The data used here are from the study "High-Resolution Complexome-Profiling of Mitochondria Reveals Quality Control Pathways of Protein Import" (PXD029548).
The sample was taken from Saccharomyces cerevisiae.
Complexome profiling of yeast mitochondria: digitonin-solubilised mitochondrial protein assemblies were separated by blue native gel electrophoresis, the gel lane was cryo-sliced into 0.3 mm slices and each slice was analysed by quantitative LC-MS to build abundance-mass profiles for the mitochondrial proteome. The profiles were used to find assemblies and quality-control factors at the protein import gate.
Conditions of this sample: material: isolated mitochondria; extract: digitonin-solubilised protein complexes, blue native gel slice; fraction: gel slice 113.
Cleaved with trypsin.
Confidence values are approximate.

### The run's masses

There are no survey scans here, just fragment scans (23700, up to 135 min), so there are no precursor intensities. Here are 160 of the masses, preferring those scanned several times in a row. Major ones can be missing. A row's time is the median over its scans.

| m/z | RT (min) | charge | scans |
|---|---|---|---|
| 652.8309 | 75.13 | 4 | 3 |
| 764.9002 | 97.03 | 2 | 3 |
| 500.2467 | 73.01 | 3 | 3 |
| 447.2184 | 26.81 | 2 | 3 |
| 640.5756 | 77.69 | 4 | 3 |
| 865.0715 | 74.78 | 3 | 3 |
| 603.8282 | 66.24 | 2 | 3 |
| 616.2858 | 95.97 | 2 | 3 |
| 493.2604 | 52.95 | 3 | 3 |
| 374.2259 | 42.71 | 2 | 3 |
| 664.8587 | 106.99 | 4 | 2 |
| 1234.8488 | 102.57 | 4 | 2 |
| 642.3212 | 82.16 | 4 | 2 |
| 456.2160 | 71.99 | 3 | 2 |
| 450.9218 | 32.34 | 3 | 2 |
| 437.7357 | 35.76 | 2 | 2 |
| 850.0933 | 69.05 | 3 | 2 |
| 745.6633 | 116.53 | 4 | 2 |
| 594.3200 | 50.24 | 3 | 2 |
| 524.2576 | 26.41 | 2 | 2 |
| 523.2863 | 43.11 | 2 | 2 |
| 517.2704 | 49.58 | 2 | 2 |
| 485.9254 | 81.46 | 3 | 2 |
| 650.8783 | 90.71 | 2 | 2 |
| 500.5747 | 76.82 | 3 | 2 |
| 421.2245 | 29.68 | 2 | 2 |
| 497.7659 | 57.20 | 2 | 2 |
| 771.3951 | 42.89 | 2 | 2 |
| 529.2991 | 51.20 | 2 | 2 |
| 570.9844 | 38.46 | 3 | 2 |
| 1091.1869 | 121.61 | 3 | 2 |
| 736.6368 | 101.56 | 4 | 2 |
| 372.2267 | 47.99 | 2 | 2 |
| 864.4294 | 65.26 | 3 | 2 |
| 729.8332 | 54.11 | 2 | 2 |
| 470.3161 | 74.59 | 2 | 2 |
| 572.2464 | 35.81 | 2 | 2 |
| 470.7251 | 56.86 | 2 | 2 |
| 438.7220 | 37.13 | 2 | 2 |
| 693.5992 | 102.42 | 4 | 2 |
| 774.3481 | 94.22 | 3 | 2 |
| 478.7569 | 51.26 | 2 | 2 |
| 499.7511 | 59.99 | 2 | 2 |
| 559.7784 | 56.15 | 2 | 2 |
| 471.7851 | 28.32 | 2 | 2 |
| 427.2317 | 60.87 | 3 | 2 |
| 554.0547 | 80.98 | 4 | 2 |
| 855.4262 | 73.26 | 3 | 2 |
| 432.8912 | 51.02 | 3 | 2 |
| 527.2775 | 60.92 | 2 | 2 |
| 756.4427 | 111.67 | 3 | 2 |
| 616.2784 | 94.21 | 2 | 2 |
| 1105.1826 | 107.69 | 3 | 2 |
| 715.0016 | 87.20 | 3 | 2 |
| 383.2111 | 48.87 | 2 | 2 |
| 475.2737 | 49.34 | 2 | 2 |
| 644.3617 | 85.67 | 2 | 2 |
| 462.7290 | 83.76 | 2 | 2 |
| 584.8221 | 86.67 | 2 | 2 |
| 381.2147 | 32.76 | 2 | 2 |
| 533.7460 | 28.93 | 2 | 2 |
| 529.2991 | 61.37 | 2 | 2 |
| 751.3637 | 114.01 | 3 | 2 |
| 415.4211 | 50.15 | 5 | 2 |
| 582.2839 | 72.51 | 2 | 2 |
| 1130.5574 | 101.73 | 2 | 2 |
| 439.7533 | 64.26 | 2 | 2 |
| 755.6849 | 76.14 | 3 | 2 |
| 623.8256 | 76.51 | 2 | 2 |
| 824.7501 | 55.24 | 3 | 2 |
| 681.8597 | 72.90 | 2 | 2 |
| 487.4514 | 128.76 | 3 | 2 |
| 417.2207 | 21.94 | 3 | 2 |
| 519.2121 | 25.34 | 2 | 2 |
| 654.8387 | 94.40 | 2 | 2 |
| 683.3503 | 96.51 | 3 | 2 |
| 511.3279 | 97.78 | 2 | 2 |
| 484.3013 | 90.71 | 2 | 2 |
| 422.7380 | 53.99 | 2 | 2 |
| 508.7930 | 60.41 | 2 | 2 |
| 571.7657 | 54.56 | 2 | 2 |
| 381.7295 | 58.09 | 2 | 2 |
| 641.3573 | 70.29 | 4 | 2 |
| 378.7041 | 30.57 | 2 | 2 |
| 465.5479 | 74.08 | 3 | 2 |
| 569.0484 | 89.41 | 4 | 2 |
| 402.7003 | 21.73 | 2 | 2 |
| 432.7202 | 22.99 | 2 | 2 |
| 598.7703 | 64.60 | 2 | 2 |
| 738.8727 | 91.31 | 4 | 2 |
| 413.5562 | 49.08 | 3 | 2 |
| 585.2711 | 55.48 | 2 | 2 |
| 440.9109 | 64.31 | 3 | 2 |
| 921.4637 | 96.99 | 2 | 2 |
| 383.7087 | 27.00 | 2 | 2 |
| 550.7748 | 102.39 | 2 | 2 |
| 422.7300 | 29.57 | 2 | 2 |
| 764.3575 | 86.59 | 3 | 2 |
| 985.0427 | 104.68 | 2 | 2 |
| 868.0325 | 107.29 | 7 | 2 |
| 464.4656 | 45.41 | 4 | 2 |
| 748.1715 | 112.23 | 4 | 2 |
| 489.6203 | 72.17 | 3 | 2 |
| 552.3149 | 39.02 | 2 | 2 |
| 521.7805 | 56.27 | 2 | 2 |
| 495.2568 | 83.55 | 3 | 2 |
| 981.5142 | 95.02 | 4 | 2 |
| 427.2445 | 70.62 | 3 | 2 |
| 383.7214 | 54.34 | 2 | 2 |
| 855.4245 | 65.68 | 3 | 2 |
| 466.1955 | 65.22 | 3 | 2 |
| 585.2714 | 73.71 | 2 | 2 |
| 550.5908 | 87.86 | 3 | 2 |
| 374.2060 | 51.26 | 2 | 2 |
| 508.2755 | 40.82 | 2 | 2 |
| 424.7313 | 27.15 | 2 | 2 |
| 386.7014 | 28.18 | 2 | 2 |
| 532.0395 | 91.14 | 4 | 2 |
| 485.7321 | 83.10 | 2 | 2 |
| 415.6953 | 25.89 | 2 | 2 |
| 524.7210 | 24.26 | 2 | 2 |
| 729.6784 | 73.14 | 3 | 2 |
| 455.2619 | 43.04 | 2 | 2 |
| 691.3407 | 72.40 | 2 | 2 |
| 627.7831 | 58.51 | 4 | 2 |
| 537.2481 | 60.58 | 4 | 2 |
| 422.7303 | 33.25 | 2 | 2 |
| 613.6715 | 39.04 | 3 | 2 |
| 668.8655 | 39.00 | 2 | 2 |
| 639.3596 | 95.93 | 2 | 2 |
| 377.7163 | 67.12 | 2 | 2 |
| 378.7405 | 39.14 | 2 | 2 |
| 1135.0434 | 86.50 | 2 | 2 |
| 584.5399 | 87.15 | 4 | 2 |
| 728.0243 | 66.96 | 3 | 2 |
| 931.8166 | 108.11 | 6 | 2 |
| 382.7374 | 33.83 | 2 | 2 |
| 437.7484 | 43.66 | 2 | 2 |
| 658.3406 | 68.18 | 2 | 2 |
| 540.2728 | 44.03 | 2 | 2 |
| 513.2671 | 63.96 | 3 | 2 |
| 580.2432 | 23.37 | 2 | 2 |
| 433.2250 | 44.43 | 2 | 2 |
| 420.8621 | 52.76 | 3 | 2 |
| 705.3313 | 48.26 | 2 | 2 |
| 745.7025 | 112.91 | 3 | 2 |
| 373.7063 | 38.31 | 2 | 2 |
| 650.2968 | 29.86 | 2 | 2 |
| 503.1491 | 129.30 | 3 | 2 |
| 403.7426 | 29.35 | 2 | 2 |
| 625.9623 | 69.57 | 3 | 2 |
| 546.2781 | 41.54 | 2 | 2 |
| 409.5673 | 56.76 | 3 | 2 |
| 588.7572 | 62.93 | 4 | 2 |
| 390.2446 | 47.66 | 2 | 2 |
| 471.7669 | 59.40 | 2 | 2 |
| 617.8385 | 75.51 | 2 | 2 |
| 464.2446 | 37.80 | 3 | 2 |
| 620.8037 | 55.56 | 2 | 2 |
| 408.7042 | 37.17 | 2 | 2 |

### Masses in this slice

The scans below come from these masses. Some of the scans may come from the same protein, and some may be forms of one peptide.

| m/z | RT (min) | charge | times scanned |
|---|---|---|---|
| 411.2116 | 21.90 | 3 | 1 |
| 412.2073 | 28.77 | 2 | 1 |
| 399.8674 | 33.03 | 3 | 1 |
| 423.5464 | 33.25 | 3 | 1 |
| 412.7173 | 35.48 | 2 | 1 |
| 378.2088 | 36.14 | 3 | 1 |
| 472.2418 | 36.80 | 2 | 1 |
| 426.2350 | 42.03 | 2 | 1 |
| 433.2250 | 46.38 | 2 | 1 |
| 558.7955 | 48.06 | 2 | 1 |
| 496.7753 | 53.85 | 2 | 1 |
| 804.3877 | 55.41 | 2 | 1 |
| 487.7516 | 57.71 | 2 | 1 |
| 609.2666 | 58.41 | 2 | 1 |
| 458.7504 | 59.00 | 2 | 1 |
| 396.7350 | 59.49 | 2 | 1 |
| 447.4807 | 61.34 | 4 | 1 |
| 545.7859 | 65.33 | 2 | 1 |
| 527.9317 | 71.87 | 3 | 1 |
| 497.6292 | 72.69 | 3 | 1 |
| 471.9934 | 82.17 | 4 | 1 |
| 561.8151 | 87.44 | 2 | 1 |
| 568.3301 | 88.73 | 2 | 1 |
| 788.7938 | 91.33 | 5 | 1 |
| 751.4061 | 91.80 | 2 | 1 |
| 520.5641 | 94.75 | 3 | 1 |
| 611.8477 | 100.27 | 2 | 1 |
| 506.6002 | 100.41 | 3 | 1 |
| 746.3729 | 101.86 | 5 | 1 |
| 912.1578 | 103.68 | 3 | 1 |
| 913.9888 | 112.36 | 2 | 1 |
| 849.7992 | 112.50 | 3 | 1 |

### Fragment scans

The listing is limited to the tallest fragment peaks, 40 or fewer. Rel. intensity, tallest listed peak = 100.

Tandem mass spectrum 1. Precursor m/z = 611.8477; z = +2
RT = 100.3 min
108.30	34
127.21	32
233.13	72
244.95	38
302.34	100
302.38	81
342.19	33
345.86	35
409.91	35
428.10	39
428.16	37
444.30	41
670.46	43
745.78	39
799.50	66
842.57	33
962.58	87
Possible sequences:
1) M(ox)LYELIGLVR (confidence 90%)
Source protein: Small ribosomal subunit protein bS6m (MRP17, P28778)
Annotated peaks: {"y8": 962.58, "a2": 233.13, "y7": 799.50, "y6": 670.46, "y4": 444.30}

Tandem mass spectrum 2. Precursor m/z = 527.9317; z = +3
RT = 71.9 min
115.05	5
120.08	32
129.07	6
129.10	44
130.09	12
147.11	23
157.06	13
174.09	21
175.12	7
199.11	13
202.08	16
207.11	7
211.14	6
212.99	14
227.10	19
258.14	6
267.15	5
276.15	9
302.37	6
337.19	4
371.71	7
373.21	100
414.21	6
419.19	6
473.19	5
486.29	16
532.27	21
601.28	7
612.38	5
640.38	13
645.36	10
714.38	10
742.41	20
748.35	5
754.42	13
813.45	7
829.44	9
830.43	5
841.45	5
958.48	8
Possible sequences:
1) NSFFKEDEVIPEK (confidence 99%)
Source protein: Mitochondrial nuclease (NUC1, P08466)
Annotated peaks: {"y3": 373.21, "y1-H2O": 129.10, "F immonium": 120.08, "y1": 147.11, "a2": 174.09, "internal PE": 227.10, "b2": 202.08, "y4": 486.29, "internal PE-CO": 199.11, "y1-NH3": 130.09, "y7": 829.44, "y2": 276.15, "y8": 958.48, "internal IP": 211.14, "y2-H2O": 258.14, "internal EDEV": 473.19}

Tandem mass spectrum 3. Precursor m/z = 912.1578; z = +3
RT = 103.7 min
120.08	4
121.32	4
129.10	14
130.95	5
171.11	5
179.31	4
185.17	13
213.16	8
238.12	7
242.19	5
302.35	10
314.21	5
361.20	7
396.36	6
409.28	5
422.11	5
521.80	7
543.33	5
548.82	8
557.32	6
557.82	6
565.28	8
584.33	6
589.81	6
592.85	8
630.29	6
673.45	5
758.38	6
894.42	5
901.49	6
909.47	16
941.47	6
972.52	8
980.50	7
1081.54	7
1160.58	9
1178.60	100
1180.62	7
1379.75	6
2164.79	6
Possible sequences:
1) LKTWELLTAGAIAGMPAAFLTTPFDV (confidence 60%)
Source protein: Mitochondrial aspartate-glutamate transporter AGC1 (AGC1, Q12482), if the peptide is right
Annotated peaks: {"y11": 1178.60, "y11-H2O": 1160.58, "b11++": 592.85, "b10-NH3++": 548.82, "y10": 1081.54, "b10++ iso1": 557.82, "b11-NH3++": 584.33, "b10++": 557.32, "b2": 242.19, "F immonium": 120.08}

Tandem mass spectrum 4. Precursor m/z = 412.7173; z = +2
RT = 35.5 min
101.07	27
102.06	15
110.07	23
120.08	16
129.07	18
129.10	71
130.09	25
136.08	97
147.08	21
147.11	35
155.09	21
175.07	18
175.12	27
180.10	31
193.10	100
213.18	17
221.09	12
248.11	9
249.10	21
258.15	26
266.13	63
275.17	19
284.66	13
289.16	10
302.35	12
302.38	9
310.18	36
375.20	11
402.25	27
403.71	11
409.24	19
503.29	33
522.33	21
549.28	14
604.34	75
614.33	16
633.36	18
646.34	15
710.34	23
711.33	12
Possible sequences:
1) GYTTLNR (confidence 99%)
Source protein: Putative zinc metalloproteinase YIL108W (YIL108W, P40483)
Annotated peaks: {"a2": 193.10, "Y immonium": 136.08, "y5": 604.34, "y4": 503.29, "y3": 402.25, "y1": 175.12, "b2": 221.09, "prec-H2O++": 403.71, "y6-H2O++": 375.20, "y2": 289.16}

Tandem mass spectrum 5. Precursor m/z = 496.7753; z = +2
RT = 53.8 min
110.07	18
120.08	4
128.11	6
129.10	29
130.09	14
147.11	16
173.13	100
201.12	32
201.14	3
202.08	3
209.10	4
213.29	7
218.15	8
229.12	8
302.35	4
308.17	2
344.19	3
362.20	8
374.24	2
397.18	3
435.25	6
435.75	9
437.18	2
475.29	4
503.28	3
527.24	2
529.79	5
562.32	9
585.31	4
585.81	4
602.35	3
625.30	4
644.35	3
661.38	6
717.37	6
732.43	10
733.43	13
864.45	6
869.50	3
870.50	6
Possible sequences:
1) KFDVENLK (confidence 90%)
Source protein: Mitochondrial aspartate-glutamate transporter AGC1 (AGC1, Q12482)
Annotated peaks: {"y1-H2O": 129.10, "y1": 147.11, "y1-NH3": 130.09, "y7": 864.45, "y6": 717.37, "F immonium": 120.08, "y4": 503.28, "y5": 602.35, "y3": 374.24}

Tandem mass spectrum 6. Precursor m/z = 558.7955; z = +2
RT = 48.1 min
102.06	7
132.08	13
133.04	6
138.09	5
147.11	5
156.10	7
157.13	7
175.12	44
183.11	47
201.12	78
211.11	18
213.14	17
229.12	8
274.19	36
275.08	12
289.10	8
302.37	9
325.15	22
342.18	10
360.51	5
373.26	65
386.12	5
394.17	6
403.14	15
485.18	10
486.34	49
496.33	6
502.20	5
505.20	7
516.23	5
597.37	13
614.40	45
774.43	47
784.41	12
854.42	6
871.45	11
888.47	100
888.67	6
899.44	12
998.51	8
Possible sequences:
1) EVNC(cam)QIVVR (confidence 99%)
Source protein: Mitochondrial nuclease (NUC1, P08466)
Annotated peaks: {"y7": 888.47, "a2": 201.12, "y3": 373.26, "y4": 486.34, "y6": 774.43, "y5": 614.40, "y1": 175.12, "y2": 274.19, "b3-H2O": 325.15, "b2-H2O": 211.11, "internal NC(cam)Q": 403.14, "y5-NH3": 597.37, "internal NC(cam)": 275.08, "y7-NH3": 871.45, "b4-H2O": 485.18, "internal C(cam)Q": 289.10, "b2": 229.12, "a1": 102.06, "C(cam) immonium": 133.04}

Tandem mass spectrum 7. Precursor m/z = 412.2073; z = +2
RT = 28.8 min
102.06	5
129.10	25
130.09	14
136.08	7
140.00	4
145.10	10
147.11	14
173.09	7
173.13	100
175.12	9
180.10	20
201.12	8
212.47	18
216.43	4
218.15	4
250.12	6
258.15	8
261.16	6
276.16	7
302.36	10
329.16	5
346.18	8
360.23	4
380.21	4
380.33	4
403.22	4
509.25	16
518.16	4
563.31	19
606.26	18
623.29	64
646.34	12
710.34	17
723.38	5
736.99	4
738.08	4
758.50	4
Possible sequences:
1) SINYGNR (confidence 95%)
Source protein: Mitochondrial aspartate-glutamate transporter AGC1 (AGC1, Q12482)
Annotated peaks: {"a2": 173.13, "y5": 623.29, "y5-NH3": 606.26, "y4": 509.25, "y1": 175.12, "y3": 346.18, "b2": 201.12, "Y immonium": 136.08, "y3-NH3": 329.16}

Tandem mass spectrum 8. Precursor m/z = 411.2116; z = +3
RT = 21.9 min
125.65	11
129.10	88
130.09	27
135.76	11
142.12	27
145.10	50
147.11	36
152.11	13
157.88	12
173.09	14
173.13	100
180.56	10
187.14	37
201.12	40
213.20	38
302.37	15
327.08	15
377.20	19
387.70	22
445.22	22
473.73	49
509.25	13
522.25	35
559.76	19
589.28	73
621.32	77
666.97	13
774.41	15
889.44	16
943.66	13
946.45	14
Possible sequences:
1) LTAGN(deam)GKPDTEK (confidence 99%)
Source protein: Mitochondrial aspartate-glutamate transporter AGC1 (AGC1, Q12482)
Annotated peaks: {"y1-H2O": 129.10, "y5": 589.28, "y9++": 473.73, "a2": 187.14, "y1": 147.11, "y1-NH3": 130.09, "y8++": 445.22, "y7++": 387.70, "y3": 377.20, "y11++": 559.76, "y8": 889.44, "y7": 774.41, "y9": 946.45, "y10++": 509.25}

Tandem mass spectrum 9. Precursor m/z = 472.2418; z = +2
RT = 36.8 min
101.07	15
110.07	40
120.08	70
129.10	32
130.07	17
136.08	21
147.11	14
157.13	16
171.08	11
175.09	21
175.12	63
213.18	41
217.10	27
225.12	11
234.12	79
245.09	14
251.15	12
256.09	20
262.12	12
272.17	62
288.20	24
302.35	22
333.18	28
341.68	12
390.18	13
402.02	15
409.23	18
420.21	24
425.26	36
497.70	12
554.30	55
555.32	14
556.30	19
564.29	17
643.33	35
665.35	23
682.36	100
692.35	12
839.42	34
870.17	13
Possible sequences:
1) NFQEHLR (confidence 99%)
Source protein: Mitochondrial aspartate-glutamate transporter AGC1 (AGC1, Q12482)
Annotated peaks: {"y5": 682.36, "a2": 234.12, "F immonium": 120.08, "y1": 175.12, "y4": 554.30, "H immonium": 110.07, "y3": 425.26, "y5-NH3++": 333.18, "y2": 288.20, "y5-NH3": 665.35, "Q immonium": 101.07, "b2-NH3": 245.09, "b3": 390.18, "b2": 262.12, "y5++": 341.68}

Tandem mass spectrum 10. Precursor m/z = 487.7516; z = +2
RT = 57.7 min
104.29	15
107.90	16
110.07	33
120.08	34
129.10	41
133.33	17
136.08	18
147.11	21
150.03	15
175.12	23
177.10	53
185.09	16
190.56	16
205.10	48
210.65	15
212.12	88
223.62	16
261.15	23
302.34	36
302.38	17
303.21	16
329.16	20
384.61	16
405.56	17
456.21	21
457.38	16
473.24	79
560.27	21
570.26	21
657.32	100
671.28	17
Possible sequences:
1) GFIPSPDNK (confidence 99%)
Source protein: Mitochondrial aspartate-glutamate transporter AGC1 (AGC1, Q12482)
Annotated peaks: {"y6": 657.32, "y4": 473.24, "a2": 177.10, "b2": 205.10, "y1-H2O": 129.10, "F immonium": 120.08, "y2": 261.15, "y4-NH3": 456.21, "y1": 147.11, "y5": 560.27, "y6++": 329.16, "internal PS": 185.09}

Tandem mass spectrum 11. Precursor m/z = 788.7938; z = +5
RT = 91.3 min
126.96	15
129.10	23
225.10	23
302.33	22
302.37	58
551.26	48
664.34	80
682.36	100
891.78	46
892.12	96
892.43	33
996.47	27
Possible sequences:
1) HSPTQIIETPYPPTQKPNSNIQSHSFNVDPSGFFK (confidence 60%)
Source protein: Mitochondrial nuclease (NUC1, P08466), if the peptide is right
Annotated peaks: {"y6": 682.36, "y24+++ iso1": 892.12, "b6": 664.34, "b5": 551.26, "y24+++": 891.78, "y1-H2O": 129.10, "b2": 225.10}

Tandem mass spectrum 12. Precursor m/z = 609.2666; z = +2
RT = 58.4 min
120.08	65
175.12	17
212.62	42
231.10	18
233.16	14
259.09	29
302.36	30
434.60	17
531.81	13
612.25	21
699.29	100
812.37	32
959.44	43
Possible sequences:
1) EEFISC(cam)YNR (confidence 99%)
Source protein: Mitochondrial nuclease (NUC1, P08466)
Annotated peaks: {"y5": 699.29, "F immonium": 120.08, "y7": 959.44, "y6": 812.37, "b2": 259.09, "y4": 612.25, "a2": 231.10, "y1": 175.12}

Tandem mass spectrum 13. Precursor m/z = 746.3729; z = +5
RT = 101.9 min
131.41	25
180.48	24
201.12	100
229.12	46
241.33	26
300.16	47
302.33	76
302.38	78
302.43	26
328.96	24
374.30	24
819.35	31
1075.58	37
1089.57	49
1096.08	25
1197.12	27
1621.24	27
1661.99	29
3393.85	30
Possible sequences: no reliable match

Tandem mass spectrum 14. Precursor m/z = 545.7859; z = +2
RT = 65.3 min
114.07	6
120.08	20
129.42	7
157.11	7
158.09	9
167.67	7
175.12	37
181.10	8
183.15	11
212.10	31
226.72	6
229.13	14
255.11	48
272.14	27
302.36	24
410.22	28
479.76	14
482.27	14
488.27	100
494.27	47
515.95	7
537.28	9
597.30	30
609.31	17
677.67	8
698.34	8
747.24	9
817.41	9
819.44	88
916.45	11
Possible sequences: unknown

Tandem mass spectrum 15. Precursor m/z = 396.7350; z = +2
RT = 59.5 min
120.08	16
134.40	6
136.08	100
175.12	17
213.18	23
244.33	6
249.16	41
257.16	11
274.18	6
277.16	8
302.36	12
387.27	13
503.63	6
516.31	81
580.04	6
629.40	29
Possible sequences:
1) LYANALK (confidence 40%)
Source protein: Dual specificity protein phosphatase PPS1 (PPS1, P38148), if the peptide is right
Annotated peaks: {"Y immonium": 136.08, "y5": 516.31, "a2": 249.16, "b2": 277.16}

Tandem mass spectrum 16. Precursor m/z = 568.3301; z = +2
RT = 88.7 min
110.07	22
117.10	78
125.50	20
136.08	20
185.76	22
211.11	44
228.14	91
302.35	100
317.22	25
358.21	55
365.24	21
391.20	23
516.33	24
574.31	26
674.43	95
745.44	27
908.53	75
Possible sequences:
1) VQYAPFLLGK (confidence 90%)
Source protein: Non-classical export protein 1 (NCE101, Q02820)
Annotated peaks: {"y6": 674.43, "b2": 228.14, "y8": 908.53, "internal PFL": 358.21, "b2-NH3": 211.11, "y3": 317.22, "b3": 391.20, "Y immonium": 136.08}

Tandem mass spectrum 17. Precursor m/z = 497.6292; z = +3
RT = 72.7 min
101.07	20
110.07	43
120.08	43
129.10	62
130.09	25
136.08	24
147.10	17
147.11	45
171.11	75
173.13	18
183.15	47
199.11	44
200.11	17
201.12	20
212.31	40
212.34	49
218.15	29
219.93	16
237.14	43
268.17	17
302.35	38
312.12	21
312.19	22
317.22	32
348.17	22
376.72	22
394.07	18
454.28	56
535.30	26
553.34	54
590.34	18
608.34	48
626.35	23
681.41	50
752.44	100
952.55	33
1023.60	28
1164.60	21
Possible sequences:
1) TPIGVASLAQVHVAK (confidence 99%)
Source protein: ABC1 family protein MCP2 (MCP2, Q06567)
Annotated peaks: {"y7": 752.44, "a2": 171.11, "y1-H2O": 129.10, "y4": 454.28, "y5": 553.34, "y6": 681.41, "b7-H2O": 608.34, "y1": 147.11, "b2": 199.11, "internal VH": 237.14, "H immonium": 110.07, "y9": 952.55, "y3": 317.22, "y2": 218.15, "y10": 1023.60, "y1-NH3": 130.09, "b7": 626.35, "b3": 312.19, "y7++": 376.72, "y2-NH3": 201.12, "Q immonium": 101.07, "y12++": 590.34, "internal PIG": 268.17}

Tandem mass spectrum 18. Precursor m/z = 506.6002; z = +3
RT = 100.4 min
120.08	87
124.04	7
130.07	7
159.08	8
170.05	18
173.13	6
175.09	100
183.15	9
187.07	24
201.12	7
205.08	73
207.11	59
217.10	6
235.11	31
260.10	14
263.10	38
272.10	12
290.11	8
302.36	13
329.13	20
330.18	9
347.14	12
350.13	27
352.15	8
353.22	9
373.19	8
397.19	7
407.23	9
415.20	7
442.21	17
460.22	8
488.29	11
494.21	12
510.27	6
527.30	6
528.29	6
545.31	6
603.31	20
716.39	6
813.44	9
Possible sequences:
1) LTDFEVPIDALER (confidence 90%)
Source protein: Mitochondrial nuclease (NUC1, P08466)
Annotated peaks: {"F immonium": 120.08, "y5": 603.31, "y4": 488.29, "y7++": 407.23, "y7": 813.44, "y6": 716.39}

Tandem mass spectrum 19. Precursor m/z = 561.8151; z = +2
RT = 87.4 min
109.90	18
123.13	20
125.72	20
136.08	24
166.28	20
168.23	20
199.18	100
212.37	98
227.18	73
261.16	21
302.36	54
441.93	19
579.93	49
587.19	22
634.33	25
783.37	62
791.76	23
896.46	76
Possible sequences:
1) ILIMEYVGGK (confidence 90%)
Source protein: ABC1 family protein MCP2 (MCP2, Q06567)
Annotated peaks: {"a2": 199.18, "y8": 896.46, "b2": 227.18, "y7": 783.37, "y6-H2O": 634.33, "Y immonium": 136.08, "y3": 261.16}

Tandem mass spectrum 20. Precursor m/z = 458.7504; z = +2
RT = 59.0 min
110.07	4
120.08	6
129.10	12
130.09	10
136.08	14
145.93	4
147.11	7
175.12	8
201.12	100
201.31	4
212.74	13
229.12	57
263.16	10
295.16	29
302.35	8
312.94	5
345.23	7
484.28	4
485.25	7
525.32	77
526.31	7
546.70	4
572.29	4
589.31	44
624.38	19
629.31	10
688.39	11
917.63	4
Possible sequences:
1) DIVPM(ox)GIR (confidence 99%)
Source protein: Small ribosomal subunit protein bS6m (MRP17, P28778)
Annotated peaks: {"a2": 201.12, "y5-CH4SO": 525.32, "b2": 229.12, "y5": 589.31, "y5++": 295.16, "y6-CH4SO": 624.38, "y6": 688.39, "b6": 629.31, "y5-CH4SO++": 263.16, "y1": 175.12, "y3": 345.23, "y5-NH3": 572.29}

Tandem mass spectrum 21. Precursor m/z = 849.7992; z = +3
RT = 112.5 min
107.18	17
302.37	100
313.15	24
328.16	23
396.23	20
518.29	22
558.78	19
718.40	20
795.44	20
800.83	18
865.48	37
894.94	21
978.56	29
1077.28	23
Possible sequences:
1) VNNIIEFSPSQINLLFSIVANSK (confidence 60%)
Source protein: Mitochondrial aspartate-glutamate transporter AGC1 (AGC1, Q12482), if the peptide is right
Annotated peaks: {"y8": 865.48, "y9": 978.56, "internal PSQ": 313.15, "b3": 328.16, "y5": 518.29, "y7": 718.40}

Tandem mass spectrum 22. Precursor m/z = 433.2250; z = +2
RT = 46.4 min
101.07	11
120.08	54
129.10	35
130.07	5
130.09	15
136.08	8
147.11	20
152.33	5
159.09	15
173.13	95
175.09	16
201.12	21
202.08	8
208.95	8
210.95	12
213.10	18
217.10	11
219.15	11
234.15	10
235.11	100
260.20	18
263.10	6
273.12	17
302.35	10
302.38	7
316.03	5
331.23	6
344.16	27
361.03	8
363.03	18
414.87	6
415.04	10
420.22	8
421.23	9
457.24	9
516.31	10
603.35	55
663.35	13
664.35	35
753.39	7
Possible sequences:
1) DFSNAAIK (confidence 98%)
Source protein: Mitochondrial nuclease (NUC1, P08466)
Annotated peaks: {"a2": 235.11, "y6": 603.35, "F immonium": 120.08, "y1-H2O": 129.10, "internal SNAA": 344.16, "y1": 147.11, "y2": 260.20, "internal SNA": 273.12, "y1-NH3": 130.09, "y5": 516.31, "b2": 263.10, "y3": 331.23}

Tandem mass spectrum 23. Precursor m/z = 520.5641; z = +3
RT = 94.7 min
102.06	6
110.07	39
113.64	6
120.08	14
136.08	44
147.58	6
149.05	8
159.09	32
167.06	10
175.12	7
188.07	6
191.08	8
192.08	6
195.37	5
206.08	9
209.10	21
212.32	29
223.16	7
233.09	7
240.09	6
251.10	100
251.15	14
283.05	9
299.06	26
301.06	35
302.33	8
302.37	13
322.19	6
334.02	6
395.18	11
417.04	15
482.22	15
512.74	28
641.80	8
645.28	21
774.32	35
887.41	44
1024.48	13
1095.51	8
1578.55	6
Possible sequences:
1) DYWAHLEYFC(cam)R (confidence 99%)
Source protein: Mitochondrial nuclease (NUC1, P08466)
Annotated peaks: {"a2": 251.10, "Y immonium": 136.08, "y6": 887.41, "H immonium": 110.07, "y5": 774.32, "W immonium": 159.09, "y7++": 512.74, "y4": 645.28, "internal AH": 209.10, "y3": 482.22, "internal HL": 251.15, "F immonium": 120.08, "y7": 1024.48, "internal WAH": 395.18, "y8": 1095.51, "y1": 175.12, "internal HL-CO": 223.16, "E immonium": 102.06, "internal AHL": 322.19}

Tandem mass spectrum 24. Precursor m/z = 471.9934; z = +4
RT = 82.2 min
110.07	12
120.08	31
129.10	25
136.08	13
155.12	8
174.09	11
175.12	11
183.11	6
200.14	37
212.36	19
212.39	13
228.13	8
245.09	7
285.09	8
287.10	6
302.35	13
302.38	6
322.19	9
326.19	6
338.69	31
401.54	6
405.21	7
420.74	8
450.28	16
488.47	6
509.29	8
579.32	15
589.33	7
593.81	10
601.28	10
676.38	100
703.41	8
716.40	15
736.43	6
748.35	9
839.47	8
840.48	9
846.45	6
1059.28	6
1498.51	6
Relative to scan 2, the neutral mass is about 303.17 Da heavier. Moved by the same mass: scan 2's y1 to 450.28 (y3 here), y2 to 579.32 (y4 here), y3 to 676.38 (y5 here).
Possible sequences:
1) NSFFKEDEVIPEKFR (confidence 90%)
Source protein: Mitochondrial nuclease (NUC1, P08466)
Annotated peaks: {"y5": 676.38, "F immonium": 120.08, "y5++": 338.69, "y3": 450.28, "y4": 579.32, "a2": 174.09, "y1": 175.12, "y2": 322.19, "y8++": 509.29}

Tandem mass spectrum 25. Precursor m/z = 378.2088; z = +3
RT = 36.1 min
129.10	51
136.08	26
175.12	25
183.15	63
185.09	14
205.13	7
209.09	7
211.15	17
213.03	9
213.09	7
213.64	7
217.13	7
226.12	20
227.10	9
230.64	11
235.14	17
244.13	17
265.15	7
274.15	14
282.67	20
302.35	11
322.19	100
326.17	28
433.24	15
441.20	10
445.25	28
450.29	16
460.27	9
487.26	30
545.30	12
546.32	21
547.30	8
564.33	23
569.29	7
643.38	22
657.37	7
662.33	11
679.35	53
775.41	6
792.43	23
Possible sequences:
1) KDPIDNKFR (confidence 99%)
Source protein: Mitochondrial nuclease (NUC1, P08466)
Annotated peaks: {"y2": 322.19, "internal PI-CO": 183.15, "y5": 679.35, "internal DPI": 326.17, "y7++": 445.25, "y1": 175.12, "y4": 564.33, "y6": 792.43, "b2-H2O": 226.12, "y4++": 282.67, "b2": 244.13, "internal PI": 211.15, "y3": 450.29, "y4-NH3++": 274.15, "internal DP-CO": 185.09, "y5-NH3": 662.33, "internal DPID": 441.20, "b2-NH3": 227.10, "y4-NH3": 547.30, "internal DP": 213.09, "y3-NH3++": 217.13, "b5": 569.29, "y6-NH3": 775.41}

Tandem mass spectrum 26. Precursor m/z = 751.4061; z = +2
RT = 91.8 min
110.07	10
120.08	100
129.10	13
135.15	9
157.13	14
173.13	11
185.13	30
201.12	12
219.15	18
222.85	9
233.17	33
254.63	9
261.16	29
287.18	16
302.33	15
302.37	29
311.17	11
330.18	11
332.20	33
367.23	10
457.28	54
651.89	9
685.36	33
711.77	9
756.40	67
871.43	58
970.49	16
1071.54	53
Possible sequences: no peptide assigned

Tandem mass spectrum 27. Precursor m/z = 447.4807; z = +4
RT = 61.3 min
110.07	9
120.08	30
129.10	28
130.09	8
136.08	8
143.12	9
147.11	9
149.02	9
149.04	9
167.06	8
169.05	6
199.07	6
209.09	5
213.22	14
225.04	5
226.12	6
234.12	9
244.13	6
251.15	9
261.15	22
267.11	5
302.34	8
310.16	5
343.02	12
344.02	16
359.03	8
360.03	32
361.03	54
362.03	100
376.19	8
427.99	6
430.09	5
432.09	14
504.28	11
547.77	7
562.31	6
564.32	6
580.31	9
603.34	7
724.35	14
Possible sequences:
1) LLHESIDDNFVKDNK (confidence 99%)
Source protein: Mitochondrial aspartate-glutamate transporter AGC1 (AGC1, Q12482)
Annotated peaks: {"F immonium": 120.08, "y1-H2O": 129.10, "y2": 261.15, "y4": 504.28, "b5": 580.31, "H immonium": 110.07, "y1": 147.11, "y1-NH3": 130.09, "y3": 376.19, "y5": 603.34, "y9++": 547.77, "b5-H2O": 562.31, "y2-NH3": 244.13}

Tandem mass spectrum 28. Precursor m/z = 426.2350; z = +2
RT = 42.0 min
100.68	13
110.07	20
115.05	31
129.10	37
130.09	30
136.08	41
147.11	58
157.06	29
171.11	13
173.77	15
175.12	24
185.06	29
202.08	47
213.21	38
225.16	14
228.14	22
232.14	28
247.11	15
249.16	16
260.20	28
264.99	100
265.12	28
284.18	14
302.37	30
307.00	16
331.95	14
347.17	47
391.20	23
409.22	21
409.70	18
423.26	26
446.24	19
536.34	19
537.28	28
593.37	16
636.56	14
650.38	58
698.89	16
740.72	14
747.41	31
Possible sequences:
1) SNGGIYIK (confidence 99%)
Source protein: ABC1 family protein MCP2 (MCP2, Q06567)
Annotated peaks: {"y6": 650.38, "y1": 147.11, "b2": 202.08, "Y immonium": 136.08, "y1-H2O": 129.10, "y7-NH3": 747.41, "y1-NH3": 130.09, "b2-NH3": 185.06, "y2": 260.20, "y3": 423.26, "internal GGIY": 391.20, "internal GGI": 228.14, "y4": 536.34, "y5": 593.37}

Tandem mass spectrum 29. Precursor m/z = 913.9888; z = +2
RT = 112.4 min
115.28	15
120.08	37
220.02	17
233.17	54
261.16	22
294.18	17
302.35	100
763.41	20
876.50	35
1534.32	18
Possible sequences:
1) FLSFDDLLLNLNQFK (confidence 90%)
Source protein: Mitochondrial aspartate-glutamate transporter AGC1 (AGC1, Q12482)
Annotated peaks: {"a2": 233.17, "F immonium": 120.08, "y7": 876.50, "b2": 261.16, "y6": 763.41, "y2": 294.18}

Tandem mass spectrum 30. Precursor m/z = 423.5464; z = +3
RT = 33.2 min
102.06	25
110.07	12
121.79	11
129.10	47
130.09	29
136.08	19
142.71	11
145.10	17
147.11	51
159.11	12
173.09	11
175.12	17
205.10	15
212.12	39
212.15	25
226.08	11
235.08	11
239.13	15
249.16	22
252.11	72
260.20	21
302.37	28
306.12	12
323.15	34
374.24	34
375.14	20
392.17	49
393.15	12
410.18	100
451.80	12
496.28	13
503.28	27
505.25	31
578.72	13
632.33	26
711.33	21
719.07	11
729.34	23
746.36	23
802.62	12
Possible sequences:
1) NHASINEENLK (confidence 99%)
Source protein: Putative zinc metalloproteinase YIL108W (YIL108W, P40483)
Annotated peaks: {"b4": 410.18, "b2": 252.11, "y1": 147.11, "b4-H2O": 392.17, "y1-H2O": 129.10, "b3": 323.15, "y3": 374.24, "b5-H2O": 505.25, "y1-NH3": 130.09, "y4": 503.28, "y5": 632.33, "E immonium": 102.06, "y6": 746.36, "y6-NH3": 729.34, "y2": 260.20, "b3-NH3": 306.12, "b4-NH3": 393.15, "H immonium": 110.07, "b2-NH3": 235.08}

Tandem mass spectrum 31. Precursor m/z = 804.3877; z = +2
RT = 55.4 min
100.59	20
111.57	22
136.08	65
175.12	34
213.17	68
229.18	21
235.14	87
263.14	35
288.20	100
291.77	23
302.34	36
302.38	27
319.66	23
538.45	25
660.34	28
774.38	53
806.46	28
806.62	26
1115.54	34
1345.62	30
Possible sequences:
1) YVTENNLNEQDIR (confidence 99%)
Source protein: Mitochondrial aspartate-glutamate transporter AGC1 (AGC1, Q12482)
Annotated peaks: {"y2": 288.20, "a2": 235.14, "Y immonium": 136.08, "y6": 774.38, "b2": 263.14, "y1": 175.12, "y9": 1115.54, "y11": 1345.62, "y5": 660.34}

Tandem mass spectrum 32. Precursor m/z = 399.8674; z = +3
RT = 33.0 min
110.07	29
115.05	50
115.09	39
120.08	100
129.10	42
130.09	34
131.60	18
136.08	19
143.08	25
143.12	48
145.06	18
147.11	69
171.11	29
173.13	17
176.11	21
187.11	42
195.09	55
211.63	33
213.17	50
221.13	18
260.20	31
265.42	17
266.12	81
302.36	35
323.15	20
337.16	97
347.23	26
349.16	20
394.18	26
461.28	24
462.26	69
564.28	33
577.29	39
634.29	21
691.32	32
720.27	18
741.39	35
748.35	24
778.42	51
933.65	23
Possible sequences:
1) GHAALGGGDDSIK (confidence 99%)
Source protein: Putative zinc metalloproteinase YIL108W (YIL108W, P40483)
Annotated peaks: {"b4": 337.16, "b3": 266.12, "y1": 147.11, "y4": 462.26, "b2": 195.09, "internal GG": 115.05, "internal LG-CO": 143.12, "y1-H2O": 129.10, "internal AA-CO": 115.09, "y5": 577.29, "y1-NH3": 130.09, "b7": 564.28, "y7": 691.32, "y2": 260.20, "internal LG": 171.11, "H immonium": 110.07, "y3": 347.23, "internal AA": 143.08, "y8": 748.35}

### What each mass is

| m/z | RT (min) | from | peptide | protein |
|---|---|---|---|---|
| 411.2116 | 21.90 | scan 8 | LTAGN(deam)GKPDTEK | AGC1 |
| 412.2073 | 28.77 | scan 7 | SINYGNR | AGC1 |
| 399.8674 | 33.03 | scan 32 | GHAALGGGDDSIK | YIL108W |
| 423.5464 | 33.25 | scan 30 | NHASINEENLK | YIL108W |
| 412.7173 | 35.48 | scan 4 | GYTTLNR | YIL108W |
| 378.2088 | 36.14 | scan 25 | KDPIDNKFR | NUC1 |
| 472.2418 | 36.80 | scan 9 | NFQEHLR | AGC1 |
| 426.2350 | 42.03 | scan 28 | SNGGIYIK | MCP2 |
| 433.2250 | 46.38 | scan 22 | DFSNAAIK | NUC1 |
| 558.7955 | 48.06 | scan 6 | EVNC(cam)QIVVR | NUC1 |
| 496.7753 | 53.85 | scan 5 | KFDVENLK | AGC1 |
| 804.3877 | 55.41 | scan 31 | YVTENNLNEQDIR | AGC1 |
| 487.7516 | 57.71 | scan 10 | GFIPSPDNK | AGC1 |
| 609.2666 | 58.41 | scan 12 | EEFISC(cam)YNR | NUC1 |
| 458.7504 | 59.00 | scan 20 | DIVPM(ox)GIR | MRP17 |
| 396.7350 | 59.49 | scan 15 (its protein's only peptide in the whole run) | LYANALK (only a guess) | PPS1, if the peptide is right (rests on one peptide) |
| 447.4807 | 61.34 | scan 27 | LLHESIDDNFVKDNK | AGC1 |
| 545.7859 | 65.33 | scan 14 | unknown | - |
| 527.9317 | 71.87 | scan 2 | NSFFKEDEVIPEK | NUC1 |
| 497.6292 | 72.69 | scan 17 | TPIGVASLAQVHVAK | MCP2 |
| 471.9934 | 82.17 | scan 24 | NSFFKEDEVIPEKFR | NUC1 |
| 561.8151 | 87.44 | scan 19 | ILIMEYVGGK | MCP2 |
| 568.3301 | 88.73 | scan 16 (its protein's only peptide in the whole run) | VQYAPFLLGK | NCE101 (rests on one peptide) |
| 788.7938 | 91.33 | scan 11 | HSPTQIIETPYPPTQKPNSNIQSHSFNVDPSGFFK (uncertain) | NUC1, if the peptide is right |
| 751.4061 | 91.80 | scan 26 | unknown | - |
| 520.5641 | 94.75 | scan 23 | DYWAHLEYFC(cam)R | NUC1 |
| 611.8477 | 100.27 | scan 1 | M(ox)LYELIGLVR | MRP17 |
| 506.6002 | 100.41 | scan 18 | LTDFEVPIDALER | NUC1 |
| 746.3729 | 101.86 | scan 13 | unknown | - |
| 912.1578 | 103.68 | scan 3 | LKTWELLTAGAIAGMPAAFLTTPFDV (uncertain) | AGC1, if the peptide is right |
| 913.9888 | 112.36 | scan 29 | FLSFDDLLLNLNQFK | AGC1 |
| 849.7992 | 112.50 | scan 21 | VNNIIEFSPSQINLLFSIVANSK (uncertain) | AGC1, if the peptide is right |

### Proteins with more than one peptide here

- Scans 1 and 20: 2 peptides of Small ribosomal subunit protein bS6m (MRP17, P28778). These scans cover residues 1-10 and 41-48 of its 131 residues.
- Scans 2, 6, 12, 18, 22, 23, 24 and 25: 8 peptides of Mitochondrial nuclease (NUC1, P08466). These scans cover residues 75-83, 109-123, 172-182, 203-211, 265-277 and 298-314 of its 329 residues. Scan 11 may belong here too.
- Scans 4, 30 and 32: 3 peptides of Putative zinc metalloproteinase YIL108W (YIL108W, P40483). These scans cover residues 249-261, 337-343 and 597-607 of its 696 residues.
- Scans 5, 7, 8, 9, 10, 27, 29 and 31: 8 peptides of Mitochondrial aspartate-glutamate transporter AGC1 (AGC1, Q12482). These scans cover residues 49-60, 144-151, 174-195, 200-214, 340-352, 812-820 and 892-898 of its 902 residues. Scans 3 and 21 may belong here too.
- Scans 17, 19 and 28: 3 peptides of ABC1 family protein MCP2 (MCP2, Q06567). These scans cover residues 118-125, 182-196 and 295-304 of its 569 residues.